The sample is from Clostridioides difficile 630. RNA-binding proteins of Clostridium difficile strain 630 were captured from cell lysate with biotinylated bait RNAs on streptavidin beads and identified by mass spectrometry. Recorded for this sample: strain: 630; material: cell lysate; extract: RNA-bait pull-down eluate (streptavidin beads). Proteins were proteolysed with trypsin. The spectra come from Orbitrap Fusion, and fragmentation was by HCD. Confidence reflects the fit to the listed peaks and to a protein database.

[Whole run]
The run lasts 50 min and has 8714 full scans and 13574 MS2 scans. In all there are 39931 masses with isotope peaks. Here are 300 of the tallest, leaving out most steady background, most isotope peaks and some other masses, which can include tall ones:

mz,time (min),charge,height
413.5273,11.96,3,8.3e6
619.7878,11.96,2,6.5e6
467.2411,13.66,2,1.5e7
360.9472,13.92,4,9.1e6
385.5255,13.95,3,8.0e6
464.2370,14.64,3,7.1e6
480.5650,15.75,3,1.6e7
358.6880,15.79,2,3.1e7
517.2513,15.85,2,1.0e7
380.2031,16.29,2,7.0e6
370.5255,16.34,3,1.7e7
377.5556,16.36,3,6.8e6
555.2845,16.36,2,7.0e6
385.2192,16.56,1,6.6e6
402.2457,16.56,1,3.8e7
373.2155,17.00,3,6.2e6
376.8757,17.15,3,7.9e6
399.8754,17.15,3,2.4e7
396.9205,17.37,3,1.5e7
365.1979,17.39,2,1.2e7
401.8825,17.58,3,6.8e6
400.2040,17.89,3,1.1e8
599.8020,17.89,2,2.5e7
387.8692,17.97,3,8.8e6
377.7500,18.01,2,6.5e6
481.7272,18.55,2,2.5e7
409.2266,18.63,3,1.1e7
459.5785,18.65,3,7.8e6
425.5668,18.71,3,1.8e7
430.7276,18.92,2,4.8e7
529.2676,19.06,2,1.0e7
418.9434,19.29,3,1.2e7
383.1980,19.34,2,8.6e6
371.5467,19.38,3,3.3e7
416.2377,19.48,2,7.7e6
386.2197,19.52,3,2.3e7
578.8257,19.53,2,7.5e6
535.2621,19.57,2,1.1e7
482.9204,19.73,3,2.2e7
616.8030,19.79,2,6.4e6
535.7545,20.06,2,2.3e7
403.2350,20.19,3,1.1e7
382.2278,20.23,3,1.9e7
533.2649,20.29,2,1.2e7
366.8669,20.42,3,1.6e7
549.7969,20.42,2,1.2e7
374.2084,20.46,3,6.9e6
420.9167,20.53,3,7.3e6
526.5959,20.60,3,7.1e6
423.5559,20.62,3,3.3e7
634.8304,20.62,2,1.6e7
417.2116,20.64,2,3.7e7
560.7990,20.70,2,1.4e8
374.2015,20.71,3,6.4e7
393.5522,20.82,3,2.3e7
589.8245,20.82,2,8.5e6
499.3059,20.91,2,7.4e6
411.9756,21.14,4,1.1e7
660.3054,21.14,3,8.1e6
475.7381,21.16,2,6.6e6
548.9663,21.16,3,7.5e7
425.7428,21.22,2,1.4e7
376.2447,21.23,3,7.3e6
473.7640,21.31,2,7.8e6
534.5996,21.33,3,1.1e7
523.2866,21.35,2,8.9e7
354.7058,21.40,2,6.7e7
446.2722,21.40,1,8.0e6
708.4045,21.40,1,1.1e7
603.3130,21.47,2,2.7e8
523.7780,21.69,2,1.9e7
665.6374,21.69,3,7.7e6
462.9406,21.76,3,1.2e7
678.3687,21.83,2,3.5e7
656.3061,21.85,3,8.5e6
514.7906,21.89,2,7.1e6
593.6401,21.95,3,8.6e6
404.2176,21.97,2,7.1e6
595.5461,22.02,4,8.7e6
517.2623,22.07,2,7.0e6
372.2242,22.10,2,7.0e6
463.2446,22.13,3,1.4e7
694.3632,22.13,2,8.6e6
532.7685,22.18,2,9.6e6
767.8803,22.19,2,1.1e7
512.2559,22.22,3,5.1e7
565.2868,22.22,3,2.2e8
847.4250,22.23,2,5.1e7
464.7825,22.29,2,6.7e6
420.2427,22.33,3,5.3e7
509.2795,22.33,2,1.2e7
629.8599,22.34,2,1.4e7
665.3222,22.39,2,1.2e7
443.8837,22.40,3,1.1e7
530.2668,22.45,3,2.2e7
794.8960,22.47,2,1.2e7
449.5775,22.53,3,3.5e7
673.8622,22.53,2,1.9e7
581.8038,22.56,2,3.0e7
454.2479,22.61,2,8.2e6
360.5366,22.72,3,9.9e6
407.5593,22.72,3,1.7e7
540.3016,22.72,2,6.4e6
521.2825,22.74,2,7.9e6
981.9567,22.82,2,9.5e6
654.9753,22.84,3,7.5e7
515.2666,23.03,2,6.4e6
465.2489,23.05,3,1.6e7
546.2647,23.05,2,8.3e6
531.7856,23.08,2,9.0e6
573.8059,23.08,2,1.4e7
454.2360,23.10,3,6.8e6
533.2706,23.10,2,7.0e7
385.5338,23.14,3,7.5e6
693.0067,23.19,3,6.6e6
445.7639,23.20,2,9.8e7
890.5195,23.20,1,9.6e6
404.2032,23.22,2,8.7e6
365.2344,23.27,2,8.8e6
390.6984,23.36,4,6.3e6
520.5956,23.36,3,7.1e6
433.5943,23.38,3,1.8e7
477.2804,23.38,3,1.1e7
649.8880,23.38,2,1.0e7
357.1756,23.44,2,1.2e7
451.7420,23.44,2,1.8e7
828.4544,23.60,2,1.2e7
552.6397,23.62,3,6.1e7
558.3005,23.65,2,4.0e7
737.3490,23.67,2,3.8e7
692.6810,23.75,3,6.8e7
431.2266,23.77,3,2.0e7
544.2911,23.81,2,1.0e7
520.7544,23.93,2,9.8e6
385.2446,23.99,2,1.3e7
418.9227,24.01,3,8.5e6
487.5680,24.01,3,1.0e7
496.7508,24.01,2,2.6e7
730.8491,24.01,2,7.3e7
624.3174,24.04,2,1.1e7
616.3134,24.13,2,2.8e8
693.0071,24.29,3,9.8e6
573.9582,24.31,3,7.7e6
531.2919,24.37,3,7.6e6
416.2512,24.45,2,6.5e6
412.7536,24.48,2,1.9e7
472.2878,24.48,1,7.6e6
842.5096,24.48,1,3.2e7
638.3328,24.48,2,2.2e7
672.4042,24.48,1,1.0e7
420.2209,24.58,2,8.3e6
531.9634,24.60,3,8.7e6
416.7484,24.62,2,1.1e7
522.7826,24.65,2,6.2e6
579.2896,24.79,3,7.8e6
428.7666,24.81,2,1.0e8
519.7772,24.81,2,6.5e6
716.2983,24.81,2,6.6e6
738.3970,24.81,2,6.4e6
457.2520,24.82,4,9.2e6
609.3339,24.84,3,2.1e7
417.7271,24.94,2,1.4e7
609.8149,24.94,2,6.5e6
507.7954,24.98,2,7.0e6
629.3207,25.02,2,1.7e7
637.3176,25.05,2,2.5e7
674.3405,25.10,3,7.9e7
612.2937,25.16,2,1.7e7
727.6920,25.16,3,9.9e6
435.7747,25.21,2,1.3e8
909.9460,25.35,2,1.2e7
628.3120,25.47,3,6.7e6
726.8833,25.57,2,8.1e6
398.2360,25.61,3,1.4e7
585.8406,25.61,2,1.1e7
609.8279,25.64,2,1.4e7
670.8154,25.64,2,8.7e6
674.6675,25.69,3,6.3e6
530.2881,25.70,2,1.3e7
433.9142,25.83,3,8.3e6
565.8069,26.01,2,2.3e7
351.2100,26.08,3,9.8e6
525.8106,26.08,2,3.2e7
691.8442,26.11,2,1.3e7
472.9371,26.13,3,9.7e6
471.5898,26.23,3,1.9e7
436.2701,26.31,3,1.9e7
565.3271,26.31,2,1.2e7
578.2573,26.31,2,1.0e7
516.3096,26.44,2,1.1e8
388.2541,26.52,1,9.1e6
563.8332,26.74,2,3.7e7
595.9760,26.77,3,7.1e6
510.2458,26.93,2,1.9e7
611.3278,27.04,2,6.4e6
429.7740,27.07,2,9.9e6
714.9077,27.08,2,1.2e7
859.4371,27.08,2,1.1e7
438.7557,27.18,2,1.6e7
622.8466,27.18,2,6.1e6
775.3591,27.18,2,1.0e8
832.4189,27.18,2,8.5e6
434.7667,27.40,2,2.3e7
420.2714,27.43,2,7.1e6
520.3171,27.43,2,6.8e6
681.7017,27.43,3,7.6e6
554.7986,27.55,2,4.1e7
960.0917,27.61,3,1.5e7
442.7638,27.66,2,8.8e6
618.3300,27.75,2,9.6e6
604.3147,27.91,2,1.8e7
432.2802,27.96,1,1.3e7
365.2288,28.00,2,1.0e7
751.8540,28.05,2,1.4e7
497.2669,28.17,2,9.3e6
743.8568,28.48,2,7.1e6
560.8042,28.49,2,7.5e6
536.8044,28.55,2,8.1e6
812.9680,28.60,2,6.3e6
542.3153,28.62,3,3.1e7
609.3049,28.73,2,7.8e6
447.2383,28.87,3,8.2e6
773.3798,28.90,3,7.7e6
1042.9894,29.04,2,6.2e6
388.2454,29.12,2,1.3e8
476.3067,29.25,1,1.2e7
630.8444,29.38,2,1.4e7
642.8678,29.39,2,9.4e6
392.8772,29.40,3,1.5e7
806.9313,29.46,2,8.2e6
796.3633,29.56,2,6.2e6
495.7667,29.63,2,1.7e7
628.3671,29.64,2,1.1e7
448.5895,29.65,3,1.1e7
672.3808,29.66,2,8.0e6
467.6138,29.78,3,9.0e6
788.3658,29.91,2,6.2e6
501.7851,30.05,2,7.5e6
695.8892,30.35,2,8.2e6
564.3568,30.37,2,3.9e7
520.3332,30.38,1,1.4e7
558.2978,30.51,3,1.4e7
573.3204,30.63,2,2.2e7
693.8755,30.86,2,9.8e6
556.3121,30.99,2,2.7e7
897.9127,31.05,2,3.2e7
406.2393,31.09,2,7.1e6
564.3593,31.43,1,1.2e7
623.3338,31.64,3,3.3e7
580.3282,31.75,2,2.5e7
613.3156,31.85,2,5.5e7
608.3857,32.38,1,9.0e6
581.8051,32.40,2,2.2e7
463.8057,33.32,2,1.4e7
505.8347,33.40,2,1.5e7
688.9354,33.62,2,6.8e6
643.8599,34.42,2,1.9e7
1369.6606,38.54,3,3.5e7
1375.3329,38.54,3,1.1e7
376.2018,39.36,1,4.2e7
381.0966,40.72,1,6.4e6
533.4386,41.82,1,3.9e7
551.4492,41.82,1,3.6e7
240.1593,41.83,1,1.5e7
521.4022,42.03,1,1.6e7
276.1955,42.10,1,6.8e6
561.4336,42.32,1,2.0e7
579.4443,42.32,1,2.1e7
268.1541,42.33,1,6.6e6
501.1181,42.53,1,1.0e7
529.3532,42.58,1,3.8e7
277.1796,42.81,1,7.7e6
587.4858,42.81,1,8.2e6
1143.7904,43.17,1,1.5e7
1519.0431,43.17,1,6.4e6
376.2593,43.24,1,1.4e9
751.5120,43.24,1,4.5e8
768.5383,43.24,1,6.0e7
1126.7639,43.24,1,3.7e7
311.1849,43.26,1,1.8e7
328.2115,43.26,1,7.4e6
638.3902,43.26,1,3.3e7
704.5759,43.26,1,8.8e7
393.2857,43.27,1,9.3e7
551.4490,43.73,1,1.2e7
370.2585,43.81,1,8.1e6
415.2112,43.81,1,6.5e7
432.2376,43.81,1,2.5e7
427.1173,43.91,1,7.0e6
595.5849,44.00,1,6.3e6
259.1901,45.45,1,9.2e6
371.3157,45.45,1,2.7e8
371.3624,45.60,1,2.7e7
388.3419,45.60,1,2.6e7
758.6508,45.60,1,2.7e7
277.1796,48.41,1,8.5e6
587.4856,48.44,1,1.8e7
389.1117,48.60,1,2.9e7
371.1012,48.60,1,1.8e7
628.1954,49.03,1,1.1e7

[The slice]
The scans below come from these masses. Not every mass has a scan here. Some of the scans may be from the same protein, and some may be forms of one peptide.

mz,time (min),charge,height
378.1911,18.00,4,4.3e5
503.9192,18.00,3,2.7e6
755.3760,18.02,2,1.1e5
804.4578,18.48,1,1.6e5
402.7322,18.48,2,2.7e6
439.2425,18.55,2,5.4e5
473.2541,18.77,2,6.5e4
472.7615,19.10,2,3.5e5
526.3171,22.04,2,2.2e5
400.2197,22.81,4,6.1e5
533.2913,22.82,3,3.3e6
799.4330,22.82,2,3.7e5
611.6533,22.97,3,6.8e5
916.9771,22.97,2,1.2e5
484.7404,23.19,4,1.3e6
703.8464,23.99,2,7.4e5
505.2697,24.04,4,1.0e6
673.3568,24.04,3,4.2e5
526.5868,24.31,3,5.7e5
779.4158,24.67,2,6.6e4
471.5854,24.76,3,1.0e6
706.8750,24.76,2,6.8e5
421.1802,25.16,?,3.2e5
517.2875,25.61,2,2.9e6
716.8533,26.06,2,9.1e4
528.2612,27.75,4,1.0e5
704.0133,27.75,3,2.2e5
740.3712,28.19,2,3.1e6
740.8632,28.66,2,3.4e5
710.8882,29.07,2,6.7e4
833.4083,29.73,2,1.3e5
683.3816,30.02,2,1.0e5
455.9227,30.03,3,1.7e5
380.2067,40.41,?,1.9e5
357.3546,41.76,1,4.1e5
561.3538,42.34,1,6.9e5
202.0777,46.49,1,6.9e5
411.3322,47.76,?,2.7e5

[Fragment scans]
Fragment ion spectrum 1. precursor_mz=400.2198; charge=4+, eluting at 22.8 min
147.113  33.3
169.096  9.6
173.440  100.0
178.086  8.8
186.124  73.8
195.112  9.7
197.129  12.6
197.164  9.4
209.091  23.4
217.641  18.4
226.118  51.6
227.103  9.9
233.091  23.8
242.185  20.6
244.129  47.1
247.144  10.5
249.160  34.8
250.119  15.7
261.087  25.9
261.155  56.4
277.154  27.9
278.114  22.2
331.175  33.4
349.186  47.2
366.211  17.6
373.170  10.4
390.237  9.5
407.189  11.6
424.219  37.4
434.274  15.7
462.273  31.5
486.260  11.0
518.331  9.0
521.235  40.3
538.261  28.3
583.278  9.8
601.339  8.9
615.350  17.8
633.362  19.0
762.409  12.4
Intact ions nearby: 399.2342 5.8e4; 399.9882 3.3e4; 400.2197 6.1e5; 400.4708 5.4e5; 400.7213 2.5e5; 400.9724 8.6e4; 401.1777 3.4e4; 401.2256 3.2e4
Hits:
#1 GKYILKDELNYNK [high, 99%]
Protein: Transcriptional regulator, repressor-like (CD630_16860, Q186P3)
Labelled peaks:
147.113	y1+
169.096	b2-NH3+
186.124	b2+
242.185	LK internal
244.129	y2-NH3+
249.160	YI-CO internal
250.119	NY-CO internal
261.155	y2+
277.154	YI internal
278.114	NY internal
331.175	b3-H2O+
349.186	b3+
373.170	KDE internal
390.237	YIL internal
407.189	y3-NH3+
424.219	y3+
434.274	a4+
462.273	b4+
518.331	KYIL internal
521.235	y4-NH3+
538.261	y4+
762.409	y12-NH3++

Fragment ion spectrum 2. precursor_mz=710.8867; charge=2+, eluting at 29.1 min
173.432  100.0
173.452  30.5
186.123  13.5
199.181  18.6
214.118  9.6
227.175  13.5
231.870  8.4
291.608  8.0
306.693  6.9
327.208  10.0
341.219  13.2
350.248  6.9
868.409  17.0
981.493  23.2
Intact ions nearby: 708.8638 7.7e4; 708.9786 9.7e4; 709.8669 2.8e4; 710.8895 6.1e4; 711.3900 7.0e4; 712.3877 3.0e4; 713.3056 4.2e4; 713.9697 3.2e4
Hits:
#1 ILNVLYTEQEAK [fairly high, 90%]
Protein: Iron-sulfur protein (CD630_14680, Q18BY8)
Labelled peaks:
199.181	a2+
227.175	b2+
341.219	b3+
868.409	y7+
981.493	y8+

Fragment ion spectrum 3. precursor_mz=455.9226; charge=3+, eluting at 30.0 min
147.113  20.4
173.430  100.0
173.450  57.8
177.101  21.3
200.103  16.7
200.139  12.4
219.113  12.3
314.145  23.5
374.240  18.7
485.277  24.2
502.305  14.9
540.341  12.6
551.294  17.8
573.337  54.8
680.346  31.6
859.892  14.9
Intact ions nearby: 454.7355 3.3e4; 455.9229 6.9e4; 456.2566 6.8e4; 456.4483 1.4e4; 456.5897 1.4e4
Hits:
#1 GFKFAEIAQNLK [high, 99%]
Protein: Transcriptional regulator, repressor-like (CD630_16860, Q186P3)
Labelled peaks:
147.113	y1+
177.101	a2+
200.103	AQ internal
219.113	FA internal
314.145	AQN internal
374.240	y3+
485.277	y4-NH3+
502.305	y4+
551.294	b5+
573.337	y5+
680.346	b6+

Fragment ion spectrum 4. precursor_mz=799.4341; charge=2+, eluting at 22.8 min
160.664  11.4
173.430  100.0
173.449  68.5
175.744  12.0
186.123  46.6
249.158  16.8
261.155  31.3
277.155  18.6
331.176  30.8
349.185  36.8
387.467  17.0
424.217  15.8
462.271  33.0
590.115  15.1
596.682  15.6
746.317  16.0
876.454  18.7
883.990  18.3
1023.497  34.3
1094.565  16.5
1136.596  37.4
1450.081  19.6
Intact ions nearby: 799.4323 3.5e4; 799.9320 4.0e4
The same neutral mass as scan 1, in a different charge state and at about the same time. The peaks in common include that scan's b2+, b3+, b4+, y2+ and y3+.
Hits:
#1 GKYILKDELNYNK [high, 99%]
Protein: Transcriptional regulator, repressor-like (CD630_16860, Q186P3)
Labelled peaks:
186.123	b2+
249.158	YI-CO internal
261.155	y2+
277.155	YI internal
331.176	b3-H2O+
349.185	b3+
424.217	y3+
462.271	b4+
1023.497	y8+
1136.596	y9+

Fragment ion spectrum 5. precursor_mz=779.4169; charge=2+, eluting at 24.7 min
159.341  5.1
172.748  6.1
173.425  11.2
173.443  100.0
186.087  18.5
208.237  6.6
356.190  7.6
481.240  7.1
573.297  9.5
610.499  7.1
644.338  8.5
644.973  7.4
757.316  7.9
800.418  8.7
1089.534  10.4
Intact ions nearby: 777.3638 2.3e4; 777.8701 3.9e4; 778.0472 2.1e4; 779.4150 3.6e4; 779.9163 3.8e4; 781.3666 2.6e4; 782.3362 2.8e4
Hits:
#1 ANIGISTTGVAGPGGGTK [fairly high, 90%]
Protein: Putative competence-damage inducible protein (cinA, Q18BS8)
Labelled peaks:
186.087	b2+
356.190	b4+
573.297	y7+
644.338	y8+
800.418	y10+
1089.534	y13+

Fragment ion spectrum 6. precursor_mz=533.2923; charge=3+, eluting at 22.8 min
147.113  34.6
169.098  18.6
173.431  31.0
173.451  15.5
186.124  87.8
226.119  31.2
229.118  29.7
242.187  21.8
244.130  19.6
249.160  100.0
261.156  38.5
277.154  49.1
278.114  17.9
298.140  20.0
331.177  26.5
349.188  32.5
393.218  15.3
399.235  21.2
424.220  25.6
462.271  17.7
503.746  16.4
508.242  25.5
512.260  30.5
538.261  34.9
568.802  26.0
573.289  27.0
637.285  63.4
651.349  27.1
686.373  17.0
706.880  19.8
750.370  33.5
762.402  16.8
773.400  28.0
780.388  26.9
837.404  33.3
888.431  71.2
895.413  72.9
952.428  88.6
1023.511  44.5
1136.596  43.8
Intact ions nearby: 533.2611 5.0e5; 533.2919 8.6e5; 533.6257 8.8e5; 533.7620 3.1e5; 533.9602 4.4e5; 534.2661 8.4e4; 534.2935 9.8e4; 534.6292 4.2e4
The same neutral mass as scan 4, at another charge and at about the same time. Shared peaks include that scan's b2+, b3+, b4+, y2+, y3+, y8+ and y9+.
Hits:
#1 GKYILKDELNYNK [high, 99%]
Protein: Transcriptional regulator, repressor-like (CD630_16860, Q186P3)
Labelled peaks:
147.113	y1+
169.098	b2-NH3+
186.124	b2+
242.187	LK internal
244.130	y2-NH3+
249.160	YI-CO internal
261.156	y2+
277.154	YI internal
278.114	NY internal
331.177	b3-H2O+
349.188	b3+
424.220	y3+
462.271	b4+
503.746	y8-NH3++
512.260	y8++
538.261	y4+
568.802	y9++
651.349	y5+
706.880	y11++
762.402	y12-NH3++
780.388	y6+
895.413	y7+
1023.511	y8+
1136.596	y9+
Probably co-isolated: LNSIEDM(ox)VK (2+), giving y3+ 393.218, y4+ 508.242, y5+ 637.285, y6+ 750.370, y7+ 837.404

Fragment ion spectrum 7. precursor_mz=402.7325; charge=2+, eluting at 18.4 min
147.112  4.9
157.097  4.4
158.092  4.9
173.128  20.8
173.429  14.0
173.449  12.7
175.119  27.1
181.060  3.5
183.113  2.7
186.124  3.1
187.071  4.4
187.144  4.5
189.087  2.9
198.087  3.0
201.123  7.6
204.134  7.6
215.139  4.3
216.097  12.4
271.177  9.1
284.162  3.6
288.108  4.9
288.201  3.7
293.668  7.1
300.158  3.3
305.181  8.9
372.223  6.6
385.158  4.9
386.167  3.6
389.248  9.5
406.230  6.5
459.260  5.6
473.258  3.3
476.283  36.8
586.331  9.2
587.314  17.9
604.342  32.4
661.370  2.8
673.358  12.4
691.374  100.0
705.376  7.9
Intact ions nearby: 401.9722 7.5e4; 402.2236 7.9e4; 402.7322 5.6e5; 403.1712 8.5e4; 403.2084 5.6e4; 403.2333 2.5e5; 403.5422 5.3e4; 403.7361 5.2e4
Hits:
#1 ISQSTLR [high, 99%]
Protein: Transcriptional regulator, repressor-like (CD630_16860, Q186P3)
Labelled peaks:
158.092	y1-NH3+
173.128	a2+
175.119	y1+
183.113	b2-H2O+
187.144	TL-CO internal
189.087	ST internal
198.087	SQ-H2O internal
201.123	b2+
215.139	TL internal
216.097	SQ internal
271.177	y2-NH3+
288.201	y2+
293.668	y5-H2O++
372.223	y3-NH3+
389.248	y3+
459.260	y4-NH3+
476.283	y4+
586.331	y5-H2O+
587.314	y5-NH3+
604.342	y5+
673.358	y6-H2O+
691.374	y6+

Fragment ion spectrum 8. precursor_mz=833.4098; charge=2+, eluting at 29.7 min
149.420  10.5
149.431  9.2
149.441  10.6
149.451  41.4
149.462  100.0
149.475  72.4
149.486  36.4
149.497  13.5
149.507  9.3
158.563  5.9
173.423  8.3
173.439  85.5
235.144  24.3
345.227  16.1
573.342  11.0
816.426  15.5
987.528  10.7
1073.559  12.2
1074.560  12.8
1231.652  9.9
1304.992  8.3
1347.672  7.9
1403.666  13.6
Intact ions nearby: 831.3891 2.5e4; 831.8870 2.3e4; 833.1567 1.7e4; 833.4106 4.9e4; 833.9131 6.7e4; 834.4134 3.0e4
Hits:
#1 VYGDGTSGLQDLDLGR [fairly high, 90%]
Protein: ABC-type transport system,cystine/aminoacid-family extracellular solute-binding protein (CD630_21740, Q185W2)
Labelled peaks:
235.144	a2+
345.227	y3+
573.342	y5+
816.426	y7+
1073.559	y10+
1074.560	y10+ M+1
1231.652	y12+
1403.666	y14+

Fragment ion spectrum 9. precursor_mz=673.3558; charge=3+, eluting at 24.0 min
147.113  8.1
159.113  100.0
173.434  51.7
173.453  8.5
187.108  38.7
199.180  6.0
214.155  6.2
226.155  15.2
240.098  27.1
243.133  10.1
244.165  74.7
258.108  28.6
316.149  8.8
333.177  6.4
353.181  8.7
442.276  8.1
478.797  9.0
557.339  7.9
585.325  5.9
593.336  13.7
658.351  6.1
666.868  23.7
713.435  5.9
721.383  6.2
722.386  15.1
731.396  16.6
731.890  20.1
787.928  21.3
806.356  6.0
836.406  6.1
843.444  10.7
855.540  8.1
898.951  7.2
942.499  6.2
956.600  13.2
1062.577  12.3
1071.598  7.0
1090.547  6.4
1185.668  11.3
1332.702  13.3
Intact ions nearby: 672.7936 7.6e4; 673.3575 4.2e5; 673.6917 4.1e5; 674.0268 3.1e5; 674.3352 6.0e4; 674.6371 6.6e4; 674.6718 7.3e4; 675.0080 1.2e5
Hits:
#1 SVEQIEFNDTGLKNAKPK [high, 99%]
Protein: Transcriptional regulator, repressor-like (CD630_16860, Q186P3)
Labelled peaks:
147.113	y1+
159.113	a2+
187.108	b2+
226.155	y2-H2O+
240.098	EQ-H2O internal
243.133	IE internal
244.165	y2+
258.108	EQ internal
316.149	b3+
442.276	KNAK internal
478.797	y9++
557.339	y5+
593.336	y11++
658.351	y12-NH3++
666.868	y12++
722.386	y13-H2O++
731.396	y13++
731.890	y13++ M+1
787.928	y14++
843.444	y15-NH3++
855.540	y8+
956.600	y9+
1071.598	y10+
1185.668	y11+
1332.702	y12+

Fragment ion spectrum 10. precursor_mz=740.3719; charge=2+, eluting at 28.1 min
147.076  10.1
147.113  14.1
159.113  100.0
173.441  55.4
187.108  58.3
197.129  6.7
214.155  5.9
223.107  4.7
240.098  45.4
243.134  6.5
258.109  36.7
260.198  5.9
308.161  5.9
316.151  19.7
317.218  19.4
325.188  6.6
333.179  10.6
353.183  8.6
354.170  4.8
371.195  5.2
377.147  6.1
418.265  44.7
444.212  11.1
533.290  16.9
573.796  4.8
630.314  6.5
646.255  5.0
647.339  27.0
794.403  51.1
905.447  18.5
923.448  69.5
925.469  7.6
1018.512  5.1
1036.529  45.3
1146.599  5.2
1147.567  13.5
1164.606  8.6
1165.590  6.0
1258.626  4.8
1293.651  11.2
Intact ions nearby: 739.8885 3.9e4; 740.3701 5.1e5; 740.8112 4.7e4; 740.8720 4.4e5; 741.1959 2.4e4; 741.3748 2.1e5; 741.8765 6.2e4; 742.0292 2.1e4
Against scan 9, this peptide measures about 538.32 Da lighter. Shared peaks include that scan's b2+, b3+ and y1+. Moved by the same mass: that scan's y8+ to 317.218 (y3+ here), y10+ to 533.290 (y5+ here), y11+ to 647.339 (y6+ here), y12+ to 794.403 (y7+ here).
Hits:
#1 SVEQIEFNDTGLK [high, 99%]
Protein: Transcriptional regulator, repressor-like (CD630_16860, Q186P3)
Labelled peaks:
147.113	y1+
159.113	a2+
187.108	b2+
240.098	EQ-H2O internal
243.134	IE internal
258.109	EQ internal
260.198	y2+
316.151	b3+
317.218	y3+
353.183	EQI-H2O internal
371.195	EQI internal
377.147	FND internal
418.265	y4+
444.212	b4+
533.290	y5+
573.796	y10-H2O++
630.314	y6-NH3+
647.339	y6+
794.403	y7+
905.447	y8-H2O+
923.448	y8+
1018.512	y9-H2O+
1036.529	y9+
1146.599	y10-H2O+
1147.567	y10-NH3+
1164.606	y10+
1293.651	y11+

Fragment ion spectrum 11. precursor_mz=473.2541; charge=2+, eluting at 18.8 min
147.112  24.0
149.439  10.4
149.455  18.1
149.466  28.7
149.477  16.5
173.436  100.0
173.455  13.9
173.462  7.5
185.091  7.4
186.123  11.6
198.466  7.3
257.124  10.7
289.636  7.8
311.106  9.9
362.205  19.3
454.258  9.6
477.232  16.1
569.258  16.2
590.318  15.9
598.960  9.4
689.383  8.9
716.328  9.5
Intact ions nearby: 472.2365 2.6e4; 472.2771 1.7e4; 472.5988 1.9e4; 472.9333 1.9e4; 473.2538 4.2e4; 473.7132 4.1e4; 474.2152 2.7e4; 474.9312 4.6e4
Hits:
#1 AANVLN(deam)SGAK [high, 99%]
Protein: Ion-translocating oxidoreductase complex subunit B (rnfB, Q18B01)
Labelled peaks:
147.112	y1+
257.124	b3+
362.205	y4+
477.232	y5+
590.318	y6+
689.383	y7+

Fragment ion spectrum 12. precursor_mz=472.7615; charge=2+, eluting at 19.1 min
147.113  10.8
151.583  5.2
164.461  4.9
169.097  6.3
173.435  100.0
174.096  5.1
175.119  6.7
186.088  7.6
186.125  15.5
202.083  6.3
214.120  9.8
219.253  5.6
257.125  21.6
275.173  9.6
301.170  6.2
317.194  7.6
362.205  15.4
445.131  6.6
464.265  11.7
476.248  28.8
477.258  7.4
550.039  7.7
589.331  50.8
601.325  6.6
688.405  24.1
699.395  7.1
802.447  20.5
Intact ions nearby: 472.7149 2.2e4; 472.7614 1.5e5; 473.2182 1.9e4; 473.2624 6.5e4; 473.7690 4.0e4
Compared with scan 11, the neutral mass is about 0.99 Da lighter. Shared peaks include scan 11's b3+, y1+ and y4+. Moved by the same mass: that scan's y5+ to 476.248, y6+ to 589.331, y7+ to 688.405.
Hits:
#1 AANVLNSGAK [high, 99%]
Protein: Ion-translocating oxidoreductase complex subunit B (rnfB, Q18B01)
Labelled peaks:
147.113	y1+
186.088	AN internal
186.125	NV-CO internal
202.083	NS internal
214.120	NV internal
257.125	b3+
275.173	y3+
362.205	y4+
476.248	y5+
589.331	y6+
688.405	y7+
802.447	y8+

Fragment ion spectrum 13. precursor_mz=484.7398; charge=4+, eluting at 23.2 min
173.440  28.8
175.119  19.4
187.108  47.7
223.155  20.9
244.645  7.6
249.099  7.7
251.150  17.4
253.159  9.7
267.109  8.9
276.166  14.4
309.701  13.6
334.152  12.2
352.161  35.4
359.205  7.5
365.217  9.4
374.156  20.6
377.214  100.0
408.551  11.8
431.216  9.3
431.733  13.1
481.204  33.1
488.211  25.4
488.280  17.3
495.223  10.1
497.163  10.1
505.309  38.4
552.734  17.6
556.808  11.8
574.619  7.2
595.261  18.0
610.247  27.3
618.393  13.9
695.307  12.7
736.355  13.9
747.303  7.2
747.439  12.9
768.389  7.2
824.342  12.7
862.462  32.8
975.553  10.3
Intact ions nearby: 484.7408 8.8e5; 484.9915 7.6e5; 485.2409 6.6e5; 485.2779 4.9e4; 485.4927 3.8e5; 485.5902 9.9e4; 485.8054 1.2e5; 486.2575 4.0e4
Hits:
#1 DVHIDDEHIDELKTTR [high, 99%]
Protein: Transcriptional regulator, repressor-like (CD630_16860, Q186P3)
Labelled peaks:
175.119	y1+
187.108	a2+
223.155	HI-CO internal
244.645	y4-NH3++
249.099	EH-H2O internal
251.150	HI internal
253.159	y4++
267.109	EH internal
276.166	y2+
309.701	y5++
334.152	b3-H2O+
352.161	b3+
359.205	y3-H2O+
365.217	y6-H2O++
377.214	y3+
431.216	y14++++
431.733	y7++
481.204	b8++
488.280	y8++
495.223	DEHI internal
497.163	DDEH internal
505.309	y4+
556.808	y9++
574.619	y14+++
595.261	b10++
618.393	y5+
695.307	b6+
736.355	y12++
747.439	y6+
824.342	b7+
862.462	y7+
975.553	y8+

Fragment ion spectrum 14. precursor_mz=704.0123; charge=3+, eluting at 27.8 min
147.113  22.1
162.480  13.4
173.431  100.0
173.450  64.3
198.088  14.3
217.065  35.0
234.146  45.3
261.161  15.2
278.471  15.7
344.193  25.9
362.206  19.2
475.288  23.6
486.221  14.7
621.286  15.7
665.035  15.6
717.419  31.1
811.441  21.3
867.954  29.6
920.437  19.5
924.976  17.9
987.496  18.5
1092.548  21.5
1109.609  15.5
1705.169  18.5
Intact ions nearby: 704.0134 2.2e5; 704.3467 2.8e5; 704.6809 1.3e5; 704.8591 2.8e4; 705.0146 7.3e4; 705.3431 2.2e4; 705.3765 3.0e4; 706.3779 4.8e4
Hits:
#1 M(ox)NNNEDRIDKFLELQSK [fairly high, 90%]
Protein: Transcriptional regulator, repressor-like (CD630_16860, Q186P3)
Labelled peaks:
147.113	y1+
198.088	b2-CH4SO+
234.146	y2+
344.193	y3-H2O+
362.206	y3+
475.288	y4+
717.419	y6+
867.954	y14++
924.976	y15++

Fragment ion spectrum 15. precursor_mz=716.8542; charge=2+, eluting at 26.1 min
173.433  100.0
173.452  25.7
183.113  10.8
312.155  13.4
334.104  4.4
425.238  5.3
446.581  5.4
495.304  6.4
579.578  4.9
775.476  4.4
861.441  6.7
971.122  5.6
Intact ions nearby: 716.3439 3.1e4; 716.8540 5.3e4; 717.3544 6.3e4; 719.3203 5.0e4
Hits:
#1 (+26)-VGEIM(ox)GISAEAGEK [low, 40%]
Protein: Ion-translocating oxidoreductase complex subunit B (rnfB, Q18B01), if the peptide is right
Labelled peaks:
183.113	b2+
312.155	b3+
425.238	b4+
861.441	y9+

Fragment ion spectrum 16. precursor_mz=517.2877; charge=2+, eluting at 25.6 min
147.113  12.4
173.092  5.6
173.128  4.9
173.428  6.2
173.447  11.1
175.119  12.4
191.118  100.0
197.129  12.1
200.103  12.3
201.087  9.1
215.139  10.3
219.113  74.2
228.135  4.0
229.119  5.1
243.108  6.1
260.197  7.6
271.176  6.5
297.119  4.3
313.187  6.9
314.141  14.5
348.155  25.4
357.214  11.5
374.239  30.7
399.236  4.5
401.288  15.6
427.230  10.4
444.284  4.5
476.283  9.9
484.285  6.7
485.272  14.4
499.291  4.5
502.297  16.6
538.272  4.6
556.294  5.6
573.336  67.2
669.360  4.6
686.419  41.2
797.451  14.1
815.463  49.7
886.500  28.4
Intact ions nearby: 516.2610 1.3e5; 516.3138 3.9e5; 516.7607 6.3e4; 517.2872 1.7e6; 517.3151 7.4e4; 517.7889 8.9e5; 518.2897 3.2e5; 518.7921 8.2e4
Against scan 3, this peptide measures about 332.19 Da lighter. Recurring here: scan 3's y1+, y3+, y4+ and y5+. Shifted by that mass: that scan's b5+ to 219.113 (b2+ here), b6+ to 348.155 (b3+ here).
Hits:
#1 FAEIAQNLK [high, 99%]
Protein: Transcriptional regulator, repressor-like (CD630_16860, Q186P3)
Labelled peaks:
147.113	y1+
173.092	AE-CO internal
191.118	a2+
200.103	AQ internal
201.087	AE internal
219.113	b2+
228.135	NL internal
243.108	QN internal
260.197	y2+
313.187	IAQ internal
348.155	b3+
357.214	y3-NH3+
374.239	y3+
427.230	IAQN internal
484.285	y4-H2O+
485.272	y4-NH3+
502.297	y4+
573.336	y5+
686.419	y6+
797.451	y7-H2O+
815.463	y7+
886.500	y8+

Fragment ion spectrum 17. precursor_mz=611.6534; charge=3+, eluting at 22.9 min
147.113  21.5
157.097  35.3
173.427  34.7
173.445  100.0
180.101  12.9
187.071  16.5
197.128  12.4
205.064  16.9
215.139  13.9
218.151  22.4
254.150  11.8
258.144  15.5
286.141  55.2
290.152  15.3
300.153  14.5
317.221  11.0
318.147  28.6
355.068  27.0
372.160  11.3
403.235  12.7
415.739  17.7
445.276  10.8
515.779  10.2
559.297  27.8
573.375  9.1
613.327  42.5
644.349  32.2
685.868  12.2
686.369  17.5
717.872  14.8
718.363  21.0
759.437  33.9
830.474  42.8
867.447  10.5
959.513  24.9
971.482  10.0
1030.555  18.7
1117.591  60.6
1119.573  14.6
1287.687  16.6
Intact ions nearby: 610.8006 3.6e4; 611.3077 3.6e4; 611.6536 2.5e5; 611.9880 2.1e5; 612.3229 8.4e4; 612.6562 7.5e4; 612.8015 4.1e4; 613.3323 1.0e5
Hits:
#1 VGEIM(ox)GISAEAGEKQVAK [high, 99%]
Protein: Ion-translocating oxidoreductase complex subunit B (rnfB, Q18B01)
Labelled peaks:
147.113	y1+
157.097	b2+
187.071	GE internal
205.064	M(ox)G internal
218.151	y2+
258.144	a3+
286.141	b3+
300.153	GEI internal
317.221	y3+
318.147	IM(ox)G internal
415.739	y8++
445.276	y4+
515.779	y10++
559.297	y11++
573.375	y5+
644.349	y13++
685.868	y14-CH4SO++
686.369	y14-CH4SO++ M+1
717.872	y14++
759.437	y7+
830.474	y8+
867.447	y17++
959.513	y9+
1030.555	y10+
1117.591	y11+
1287.687	y13+

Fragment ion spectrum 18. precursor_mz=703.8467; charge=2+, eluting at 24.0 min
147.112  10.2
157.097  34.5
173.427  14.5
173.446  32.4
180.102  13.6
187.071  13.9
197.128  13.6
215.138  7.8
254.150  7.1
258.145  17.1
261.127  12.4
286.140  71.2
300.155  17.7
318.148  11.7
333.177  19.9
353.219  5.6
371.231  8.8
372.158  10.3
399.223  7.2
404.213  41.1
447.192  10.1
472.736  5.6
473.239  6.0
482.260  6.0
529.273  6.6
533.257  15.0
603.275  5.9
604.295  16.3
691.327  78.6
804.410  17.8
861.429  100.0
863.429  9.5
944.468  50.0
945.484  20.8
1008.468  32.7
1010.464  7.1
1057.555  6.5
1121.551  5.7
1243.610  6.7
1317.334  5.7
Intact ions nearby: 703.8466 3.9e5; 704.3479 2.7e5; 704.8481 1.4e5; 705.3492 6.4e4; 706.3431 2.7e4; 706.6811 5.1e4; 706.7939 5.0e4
Against scan 17, this peptide measures about 426.26 Da lighter. The peaks in common include scan 17's b2+, b3+ and y1+. Moved by the same mass: scan 17's y7+ to 333.177 (y3+ here), y8+ to 404.213 (y4+ here), y9+ to 533.257 (y5+ here), y10+ to 604.295 (y6+ here), y11+ to 691.327 (y7+ here).
Hits:
#1 VGEIM(ox)GISAEAGEK [high, 99%]
Protein: Ion-translocating oxidoreductase complex subunit B (rnfB, Q18B01)
Labelled peaks:
147.112	y1+
157.097	b2+
187.071	GE internal
258.145	a3+
261.127	IM(ox) internal
286.140	b3+
300.155	GEI internal
318.148	IM(ox)G internal
333.177	y3+
371.231	a4+
399.223	b4+
404.213	y4+
447.192	GEIM(ox) internal
482.260	b5-CH4SO+
533.257	y5+
603.275	b6+
604.295	y6+
691.327	y7+
804.410	y8+
861.429	y9+
944.468	y10-CH4SO+
1008.468	y10+
1057.555	y11-CH4SO+
1121.551	y11+
1243.610	y13-CH4SO+

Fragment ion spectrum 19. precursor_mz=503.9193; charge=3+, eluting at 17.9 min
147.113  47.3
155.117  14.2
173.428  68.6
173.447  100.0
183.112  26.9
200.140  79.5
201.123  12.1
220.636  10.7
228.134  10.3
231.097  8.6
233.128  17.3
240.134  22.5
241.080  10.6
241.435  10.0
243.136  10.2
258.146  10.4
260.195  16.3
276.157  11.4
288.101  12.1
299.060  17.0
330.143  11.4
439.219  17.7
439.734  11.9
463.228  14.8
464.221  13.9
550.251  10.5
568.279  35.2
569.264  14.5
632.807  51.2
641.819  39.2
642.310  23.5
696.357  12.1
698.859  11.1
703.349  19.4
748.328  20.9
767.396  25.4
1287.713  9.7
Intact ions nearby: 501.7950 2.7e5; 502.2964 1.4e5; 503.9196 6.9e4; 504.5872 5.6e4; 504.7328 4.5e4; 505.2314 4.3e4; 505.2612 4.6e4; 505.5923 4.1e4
Hits:
#1 NLEEEKAKEYEK [fairly high, 95%]
Protein: Transcriptional regulator, repressor-like (CD630_16860, Q186P3)
Labelled peaks:
147.113	y1+
200.140	a2+
228.134	b2+
243.136	LE internal
258.146	y2-H2O+
276.157	y2+
439.219	y3+
439.734	y7-NH3++
550.251	y4-H2O+
568.279	y9-H2O++
632.807	y10-H2O++
641.819	y10++
696.357	y5+
767.396	y6+

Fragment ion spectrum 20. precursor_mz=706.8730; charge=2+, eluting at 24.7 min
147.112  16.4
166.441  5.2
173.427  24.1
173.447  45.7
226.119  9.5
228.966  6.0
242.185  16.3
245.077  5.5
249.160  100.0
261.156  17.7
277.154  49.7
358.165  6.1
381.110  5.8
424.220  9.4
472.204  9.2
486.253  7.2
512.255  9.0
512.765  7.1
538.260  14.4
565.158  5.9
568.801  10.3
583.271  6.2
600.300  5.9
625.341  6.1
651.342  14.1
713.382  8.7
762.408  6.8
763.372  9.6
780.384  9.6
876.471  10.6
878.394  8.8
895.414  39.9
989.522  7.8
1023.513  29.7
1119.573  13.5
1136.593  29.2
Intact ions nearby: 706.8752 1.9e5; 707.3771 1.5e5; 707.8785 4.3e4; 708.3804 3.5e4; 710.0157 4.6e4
Against scan 1, this peptide measures about 185.12 Da lighter. Recurring here: scan 1's y1+, y2+, y3+ and y4+. Shifted by that mass: that scan's b4+ to 277.154 (b2+ here).
Hits:
#1 YILKDELNYNK [high, 99%]
Protein: Transcriptional regulator, repressor-like (CD630_16860, Q186P3)
Labelled peaks:
147.112	y1+
242.185	LK internal
245.077	DE internal
249.160	a2+
261.156	y2+
277.154	b2+
424.220	y3+
472.204	DELN internal
486.253	LKDE internal
512.255	y8++
538.260	y4+
568.801	y9++
625.341	y10++
651.342	y5+
762.408	b6+
780.384	y6+
878.394	y7-NH3+
895.414	y7+
989.522	b8+
1023.513	y8+
1119.573	y9-NH3+
1136.593	y9+

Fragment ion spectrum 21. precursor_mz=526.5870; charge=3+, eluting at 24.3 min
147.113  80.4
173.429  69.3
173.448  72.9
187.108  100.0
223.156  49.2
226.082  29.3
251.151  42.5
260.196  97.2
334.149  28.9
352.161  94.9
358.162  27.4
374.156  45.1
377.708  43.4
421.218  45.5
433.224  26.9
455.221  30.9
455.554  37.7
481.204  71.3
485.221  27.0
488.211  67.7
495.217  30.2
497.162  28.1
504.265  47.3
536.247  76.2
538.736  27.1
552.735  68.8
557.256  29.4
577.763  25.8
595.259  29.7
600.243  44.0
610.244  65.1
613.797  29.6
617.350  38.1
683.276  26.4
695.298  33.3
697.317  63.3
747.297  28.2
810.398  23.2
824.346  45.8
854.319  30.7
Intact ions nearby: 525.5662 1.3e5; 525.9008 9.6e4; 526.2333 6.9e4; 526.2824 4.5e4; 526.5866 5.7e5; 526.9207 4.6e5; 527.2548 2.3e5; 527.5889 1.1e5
Relative to scan 13, the neutral mass is about 358.19 Da lighter. The peaks in common include that scan's b3+, b6+, b7+, b8++ and b10++. Shifted by that mass, divided by the ion's charge: scan 13's y4+ to 147.113 (y1+ here), y5+ to 260.196 (y2+ here), y7+ to 504.265 (y4+ here), y8+ to 617.350 (y5+ here), y9++ to 377.708 (y6++ here).
Hits:
#1 DVHIDDEHIDELK [high, 99%]
Protein: Transcriptional regulator, repressor-like (CD630_16860, Q186P3)
Labelled peaks:
147.113	y1+
187.108	a2+
223.156	HI-CO internal
251.151	HI internal
260.196	y2+
334.149	b3-H2O+
352.161	b3+
358.162	IDE internal
377.708	y6++
433.224	y7-H2O++
455.221	y11+++
455.554	y11+++ M+1
481.204	b8++
495.217	DEHI internal
497.162	DDEH internal
504.265	y4+
557.256	y9++
595.259	b10++
613.797	y10++
617.350	y5+
695.298	b6+
824.346	b7+

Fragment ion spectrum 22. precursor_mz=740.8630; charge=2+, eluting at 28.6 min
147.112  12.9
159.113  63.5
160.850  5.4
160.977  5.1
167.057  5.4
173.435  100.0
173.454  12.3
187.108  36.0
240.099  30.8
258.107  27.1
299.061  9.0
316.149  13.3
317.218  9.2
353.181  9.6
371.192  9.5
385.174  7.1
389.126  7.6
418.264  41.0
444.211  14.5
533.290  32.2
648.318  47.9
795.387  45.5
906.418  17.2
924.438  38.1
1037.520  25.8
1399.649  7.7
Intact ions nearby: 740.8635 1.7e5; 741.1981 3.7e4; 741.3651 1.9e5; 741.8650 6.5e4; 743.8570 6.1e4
Against scan 10, this peptide measures about 0.98 Da heavier. The peaks in common include that scan's b2+, b3+, b4+, y1+, y3+, y4+ and y5+. Shifted by that mass: that scan's y6+ to 648.318, y7+ to 795.387, y8+ to 924.438, y9+ to 1037.520.
Hits:
#1 SVEQIEFN(deam)DTGLK [high, 99%]
Protein: Transcriptional regulator, repressor-like (CD630_16860, Q186P3)
Labelled peaks:
147.112	y1+
159.113	a2+
187.108	b2+
240.099	EQ-H2O internal
258.107	EQ internal
316.149	b3+
317.218	y3+
353.181	EQI-H2O internal
371.192	EQI internal
418.264	y4+
444.211	b4+
533.290	y5+
648.318	y6+
795.387	y7+
906.418	y8-H2O+
924.438	y8+
1037.520	y9+

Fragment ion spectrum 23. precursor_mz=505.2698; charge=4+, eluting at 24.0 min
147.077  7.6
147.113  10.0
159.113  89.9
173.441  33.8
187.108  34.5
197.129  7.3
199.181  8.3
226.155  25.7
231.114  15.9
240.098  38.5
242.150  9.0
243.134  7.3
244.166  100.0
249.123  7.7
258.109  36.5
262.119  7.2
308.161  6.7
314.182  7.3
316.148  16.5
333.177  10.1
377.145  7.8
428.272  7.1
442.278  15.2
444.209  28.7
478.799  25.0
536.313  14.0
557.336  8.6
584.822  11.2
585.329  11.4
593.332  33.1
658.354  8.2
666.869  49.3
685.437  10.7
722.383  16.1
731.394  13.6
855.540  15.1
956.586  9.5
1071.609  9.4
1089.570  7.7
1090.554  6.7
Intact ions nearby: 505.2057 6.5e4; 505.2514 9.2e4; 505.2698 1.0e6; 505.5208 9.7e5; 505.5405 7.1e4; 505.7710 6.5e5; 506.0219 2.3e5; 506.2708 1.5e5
The same neutral mass as scan 9, at another charge and at about the same time. Shared peaks include scan 9's y5+, y8+, y9+, y9++, y10+, y11++, y12++ and y13++.
Hits:
#1 SVEQIEFNDTGLKNAKPK [high, 99%]
Protein: Transcriptional regulator, repressor-like (CD630_16860, Q186P3)
Labelled peaks:
147.113	y1+
159.113	a2+
187.108	b2+
226.155	y2-H2O+
240.098	EQ-H2O internal
242.150	QI internal
243.134	IE internal
244.166	y2+
258.109	EQ internal
262.119	FN internal
314.182	KNA internal
316.148	b3+
377.145	FND internal
428.272	y8++
442.278	KNAK internal
444.209	b4+
478.799	y9++
536.313	y10++
557.336	y5+
584.822	y11-NH3++
585.329	y11-NH3++ M+1
593.332	y11++
658.354	y12-NH3++
666.869	y12++
685.437	y6+
722.383	y13-H2O++
731.394	y13++
855.540	y8+
956.586	y9+
1071.609	y10+

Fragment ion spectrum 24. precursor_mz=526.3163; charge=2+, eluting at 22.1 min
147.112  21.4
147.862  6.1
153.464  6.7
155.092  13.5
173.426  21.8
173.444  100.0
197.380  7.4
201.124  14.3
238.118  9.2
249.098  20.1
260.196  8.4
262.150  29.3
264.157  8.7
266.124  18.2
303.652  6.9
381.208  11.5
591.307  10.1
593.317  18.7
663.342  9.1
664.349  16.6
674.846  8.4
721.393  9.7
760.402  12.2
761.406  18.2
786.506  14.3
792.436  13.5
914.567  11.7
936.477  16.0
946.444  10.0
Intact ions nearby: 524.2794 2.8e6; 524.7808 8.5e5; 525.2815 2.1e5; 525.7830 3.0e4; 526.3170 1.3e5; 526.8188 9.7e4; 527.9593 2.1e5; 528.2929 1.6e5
Hits:
#1 HQILTQALK [high, 99%]
Protein: Transcriptional regulator, repressor-like (CD630_16860, Q186P3)
Labelled peaks:
147.112	y1+
249.098	b2-NH3+
260.196	y2+
266.124	b2+
721.393	b6+
786.506	y7+
792.436	b7+
914.567	y8+

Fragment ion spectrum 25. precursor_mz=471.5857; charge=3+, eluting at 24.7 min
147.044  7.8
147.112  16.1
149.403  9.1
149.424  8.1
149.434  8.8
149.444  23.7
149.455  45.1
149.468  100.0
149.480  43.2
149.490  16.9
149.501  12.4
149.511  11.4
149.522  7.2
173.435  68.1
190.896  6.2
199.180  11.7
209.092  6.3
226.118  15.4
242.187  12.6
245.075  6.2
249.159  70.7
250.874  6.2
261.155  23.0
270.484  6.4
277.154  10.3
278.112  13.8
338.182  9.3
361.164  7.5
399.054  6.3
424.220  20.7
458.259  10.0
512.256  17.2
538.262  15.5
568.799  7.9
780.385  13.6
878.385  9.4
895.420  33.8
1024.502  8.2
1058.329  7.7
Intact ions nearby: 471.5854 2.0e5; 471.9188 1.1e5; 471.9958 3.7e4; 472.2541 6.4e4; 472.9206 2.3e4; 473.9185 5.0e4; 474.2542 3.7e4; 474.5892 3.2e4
The same neutral mass as scan 20, in a different charge state and at about the same time. Shared peaks include scan 20's y1+, y2+, y3+, y4+, y6+, y7+, y8++ and y9++.
Hits:
#1 YILKDELNYNK [high, 99%]
Protein: Transcriptional regulator, repressor-like (CD630_16860, Q186P3)
Labelled peaks:
147.112	y1+
249.159	a2+
261.155	y2+
277.154	b2+
424.220	y3+
512.256	y8++
538.262	y4+
568.799	y9++
780.385	y6+
878.385	y7-NH3+
895.420	y7+

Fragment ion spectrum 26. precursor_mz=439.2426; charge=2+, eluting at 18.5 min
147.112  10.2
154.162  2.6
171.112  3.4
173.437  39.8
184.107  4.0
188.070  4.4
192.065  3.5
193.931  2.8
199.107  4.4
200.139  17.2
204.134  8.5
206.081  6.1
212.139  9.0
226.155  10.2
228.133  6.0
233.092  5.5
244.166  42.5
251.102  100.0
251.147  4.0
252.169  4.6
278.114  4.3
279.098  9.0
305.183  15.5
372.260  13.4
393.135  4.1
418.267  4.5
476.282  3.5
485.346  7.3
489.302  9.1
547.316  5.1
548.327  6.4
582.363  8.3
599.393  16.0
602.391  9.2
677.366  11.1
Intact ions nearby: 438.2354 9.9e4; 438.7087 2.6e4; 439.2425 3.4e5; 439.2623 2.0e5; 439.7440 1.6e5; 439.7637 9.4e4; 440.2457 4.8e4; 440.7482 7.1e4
Hits:
#1 DYNIKPK [high, 98%]
Protein: Transcriptional regulator, repressor-like (CD630_16860, Q186P3)
Labelled peaks:
147.112	y1+
200.139	NI-CO internal
226.155	y2-H2O+
228.133	NI internal
244.166	y2+
251.102	a2+
278.114	YN internal
279.098	b2+
372.260	y3+
393.135	b3+
485.346	y4+
582.363	y5-NH3+
599.393	y5+

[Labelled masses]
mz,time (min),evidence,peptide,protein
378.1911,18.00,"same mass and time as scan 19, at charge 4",NLEEEKAKEYEK,"Transcriptional regulator, repressor-like (Q186P3)"
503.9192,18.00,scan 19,NLEEEKAKEYEK,"Transcriptional regulator, repressor-like (Q186P3)"
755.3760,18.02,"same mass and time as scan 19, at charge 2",NLEEEKAKEYEK,"Transcriptional regulator, repressor-like (Q186P3)"
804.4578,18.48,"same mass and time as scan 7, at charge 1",ISQSTLR,"Transcriptional regulator, repressor-like (Q186P3)"
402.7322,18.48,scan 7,ISQSTLR,"Transcriptional regulator, repressor-like (Q186P3)"
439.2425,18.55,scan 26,DYNIKPK,"Transcriptional regulator, repressor-like (Q186P3)"
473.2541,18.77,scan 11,AANVLN(deam)SGAK,rnfB
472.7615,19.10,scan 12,AANVLNSGAK,rnfB
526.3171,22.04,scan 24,HQILTQALK,"Transcriptional regulator, repressor-like (Q186P3)"
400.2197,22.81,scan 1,GKYILKDELNYNK,"Transcriptional regulator, repressor-like (Q186P3)"
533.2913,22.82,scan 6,GKYILKDELNYNK,"Transcriptional regulator, repressor-like (Q186P3)"
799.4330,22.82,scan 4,GKYILKDELNYNK,"Transcriptional regulator, repressor-like (Q186P3)"
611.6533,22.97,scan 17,VGEIM(ox)GISAEAGEKQVAK,rnfB
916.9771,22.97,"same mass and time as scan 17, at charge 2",VGEIM(ox)GISAEAGEKQVAK,rnfB
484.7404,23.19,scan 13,DVHIDDEHIDELKTTR,"Transcriptional regulator, repressor-like (Q186P3)"
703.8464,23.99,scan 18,VGEIM(ox)GISAEAGEK,rnfB
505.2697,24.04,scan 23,SVEQIEFNDTGLKNAKPK,"Transcriptional regulator, repressor-like (Q186P3)"
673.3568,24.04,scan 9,SVEQIEFNDTGLKNAKPK,"Transcriptional regulator, repressor-like (Q186P3)"
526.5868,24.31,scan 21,DVHIDDEHIDELK,"Transcriptional regulator, repressor-like (Q186P3)"
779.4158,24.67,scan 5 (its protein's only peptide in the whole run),ANIGISTTGVAGPGGGTK,cinA (rests on one peptide)
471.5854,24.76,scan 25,YILKDELNYNK,"Transcriptional regulator, repressor-like (Q186P3)"
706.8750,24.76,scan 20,YILKDELNYNK,"Transcriptional regulator, repressor-like (Q186P3)"
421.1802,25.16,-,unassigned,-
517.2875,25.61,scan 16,FAEIAQNLK,"Transcriptional regulator, repressor-like (Q186P3)"
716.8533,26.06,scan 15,(+26)-VGEIM(ox)GISAEAGEK (only a guess),"rnfB, if the peptide is right"
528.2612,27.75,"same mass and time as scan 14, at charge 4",M(ox)NNNEDRIDKFLELQSK,"Transcriptional regulator, repressor-like (Q186P3)"
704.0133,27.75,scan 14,M(ox)NNNEDRIDKFLELQSK,"Transcriptional regulator, repressor-like (Q186P3)"
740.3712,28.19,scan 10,SVEQIEFNDTGLK,"Transcriptional regulator, repressor-like (Q186P3)"
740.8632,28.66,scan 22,SVEQIEFN(deam)DTGLK,"Transcriptional regulator, repressor-like (Q186P3)"
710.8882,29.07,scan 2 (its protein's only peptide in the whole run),ILNVLYTEQEAK,Iron-sulfur protein (Q18BY8) (rests on one peptide)
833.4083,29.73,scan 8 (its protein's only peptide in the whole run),VYGDGTSGLQDLDLGR,"ABC-type transport system,cystine/aminoacid-family extracellular solute-binding protein (Q185W2) (rests on one peptide)"
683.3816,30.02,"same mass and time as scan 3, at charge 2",GFKFAEIAQNLK,"Transcriptional regulator, repressor-like (Q186P3)"
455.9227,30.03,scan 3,GFKFAEIAQNLK,"Transcriptional regulator, repressor-like (Q186P3)"
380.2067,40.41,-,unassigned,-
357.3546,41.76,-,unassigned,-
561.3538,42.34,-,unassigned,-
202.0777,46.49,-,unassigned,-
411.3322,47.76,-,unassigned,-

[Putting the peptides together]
- Scans 1, 3, 4, 6, 7, 9, 10, 13, 14, 16, 19, 20, 21, 22, 23, 24, 25 and 26: 13 peptides of Transcriptional regulator, repressor-like (CD630_16860, Q186P3). These scans cover residues 1-36, 49-61, 67-78, 105-122, 155-161, 168-183 and 206-214 of its 224 residues.
- Scans 11, 12, 17 and 18: 3 peptides of Ion-translocating oxidoreductase complex subunit B (rnfB, Q18B01). These scans cover residues 86-103 and 127-136 of its 325 residues. Scan 15 may belong here too.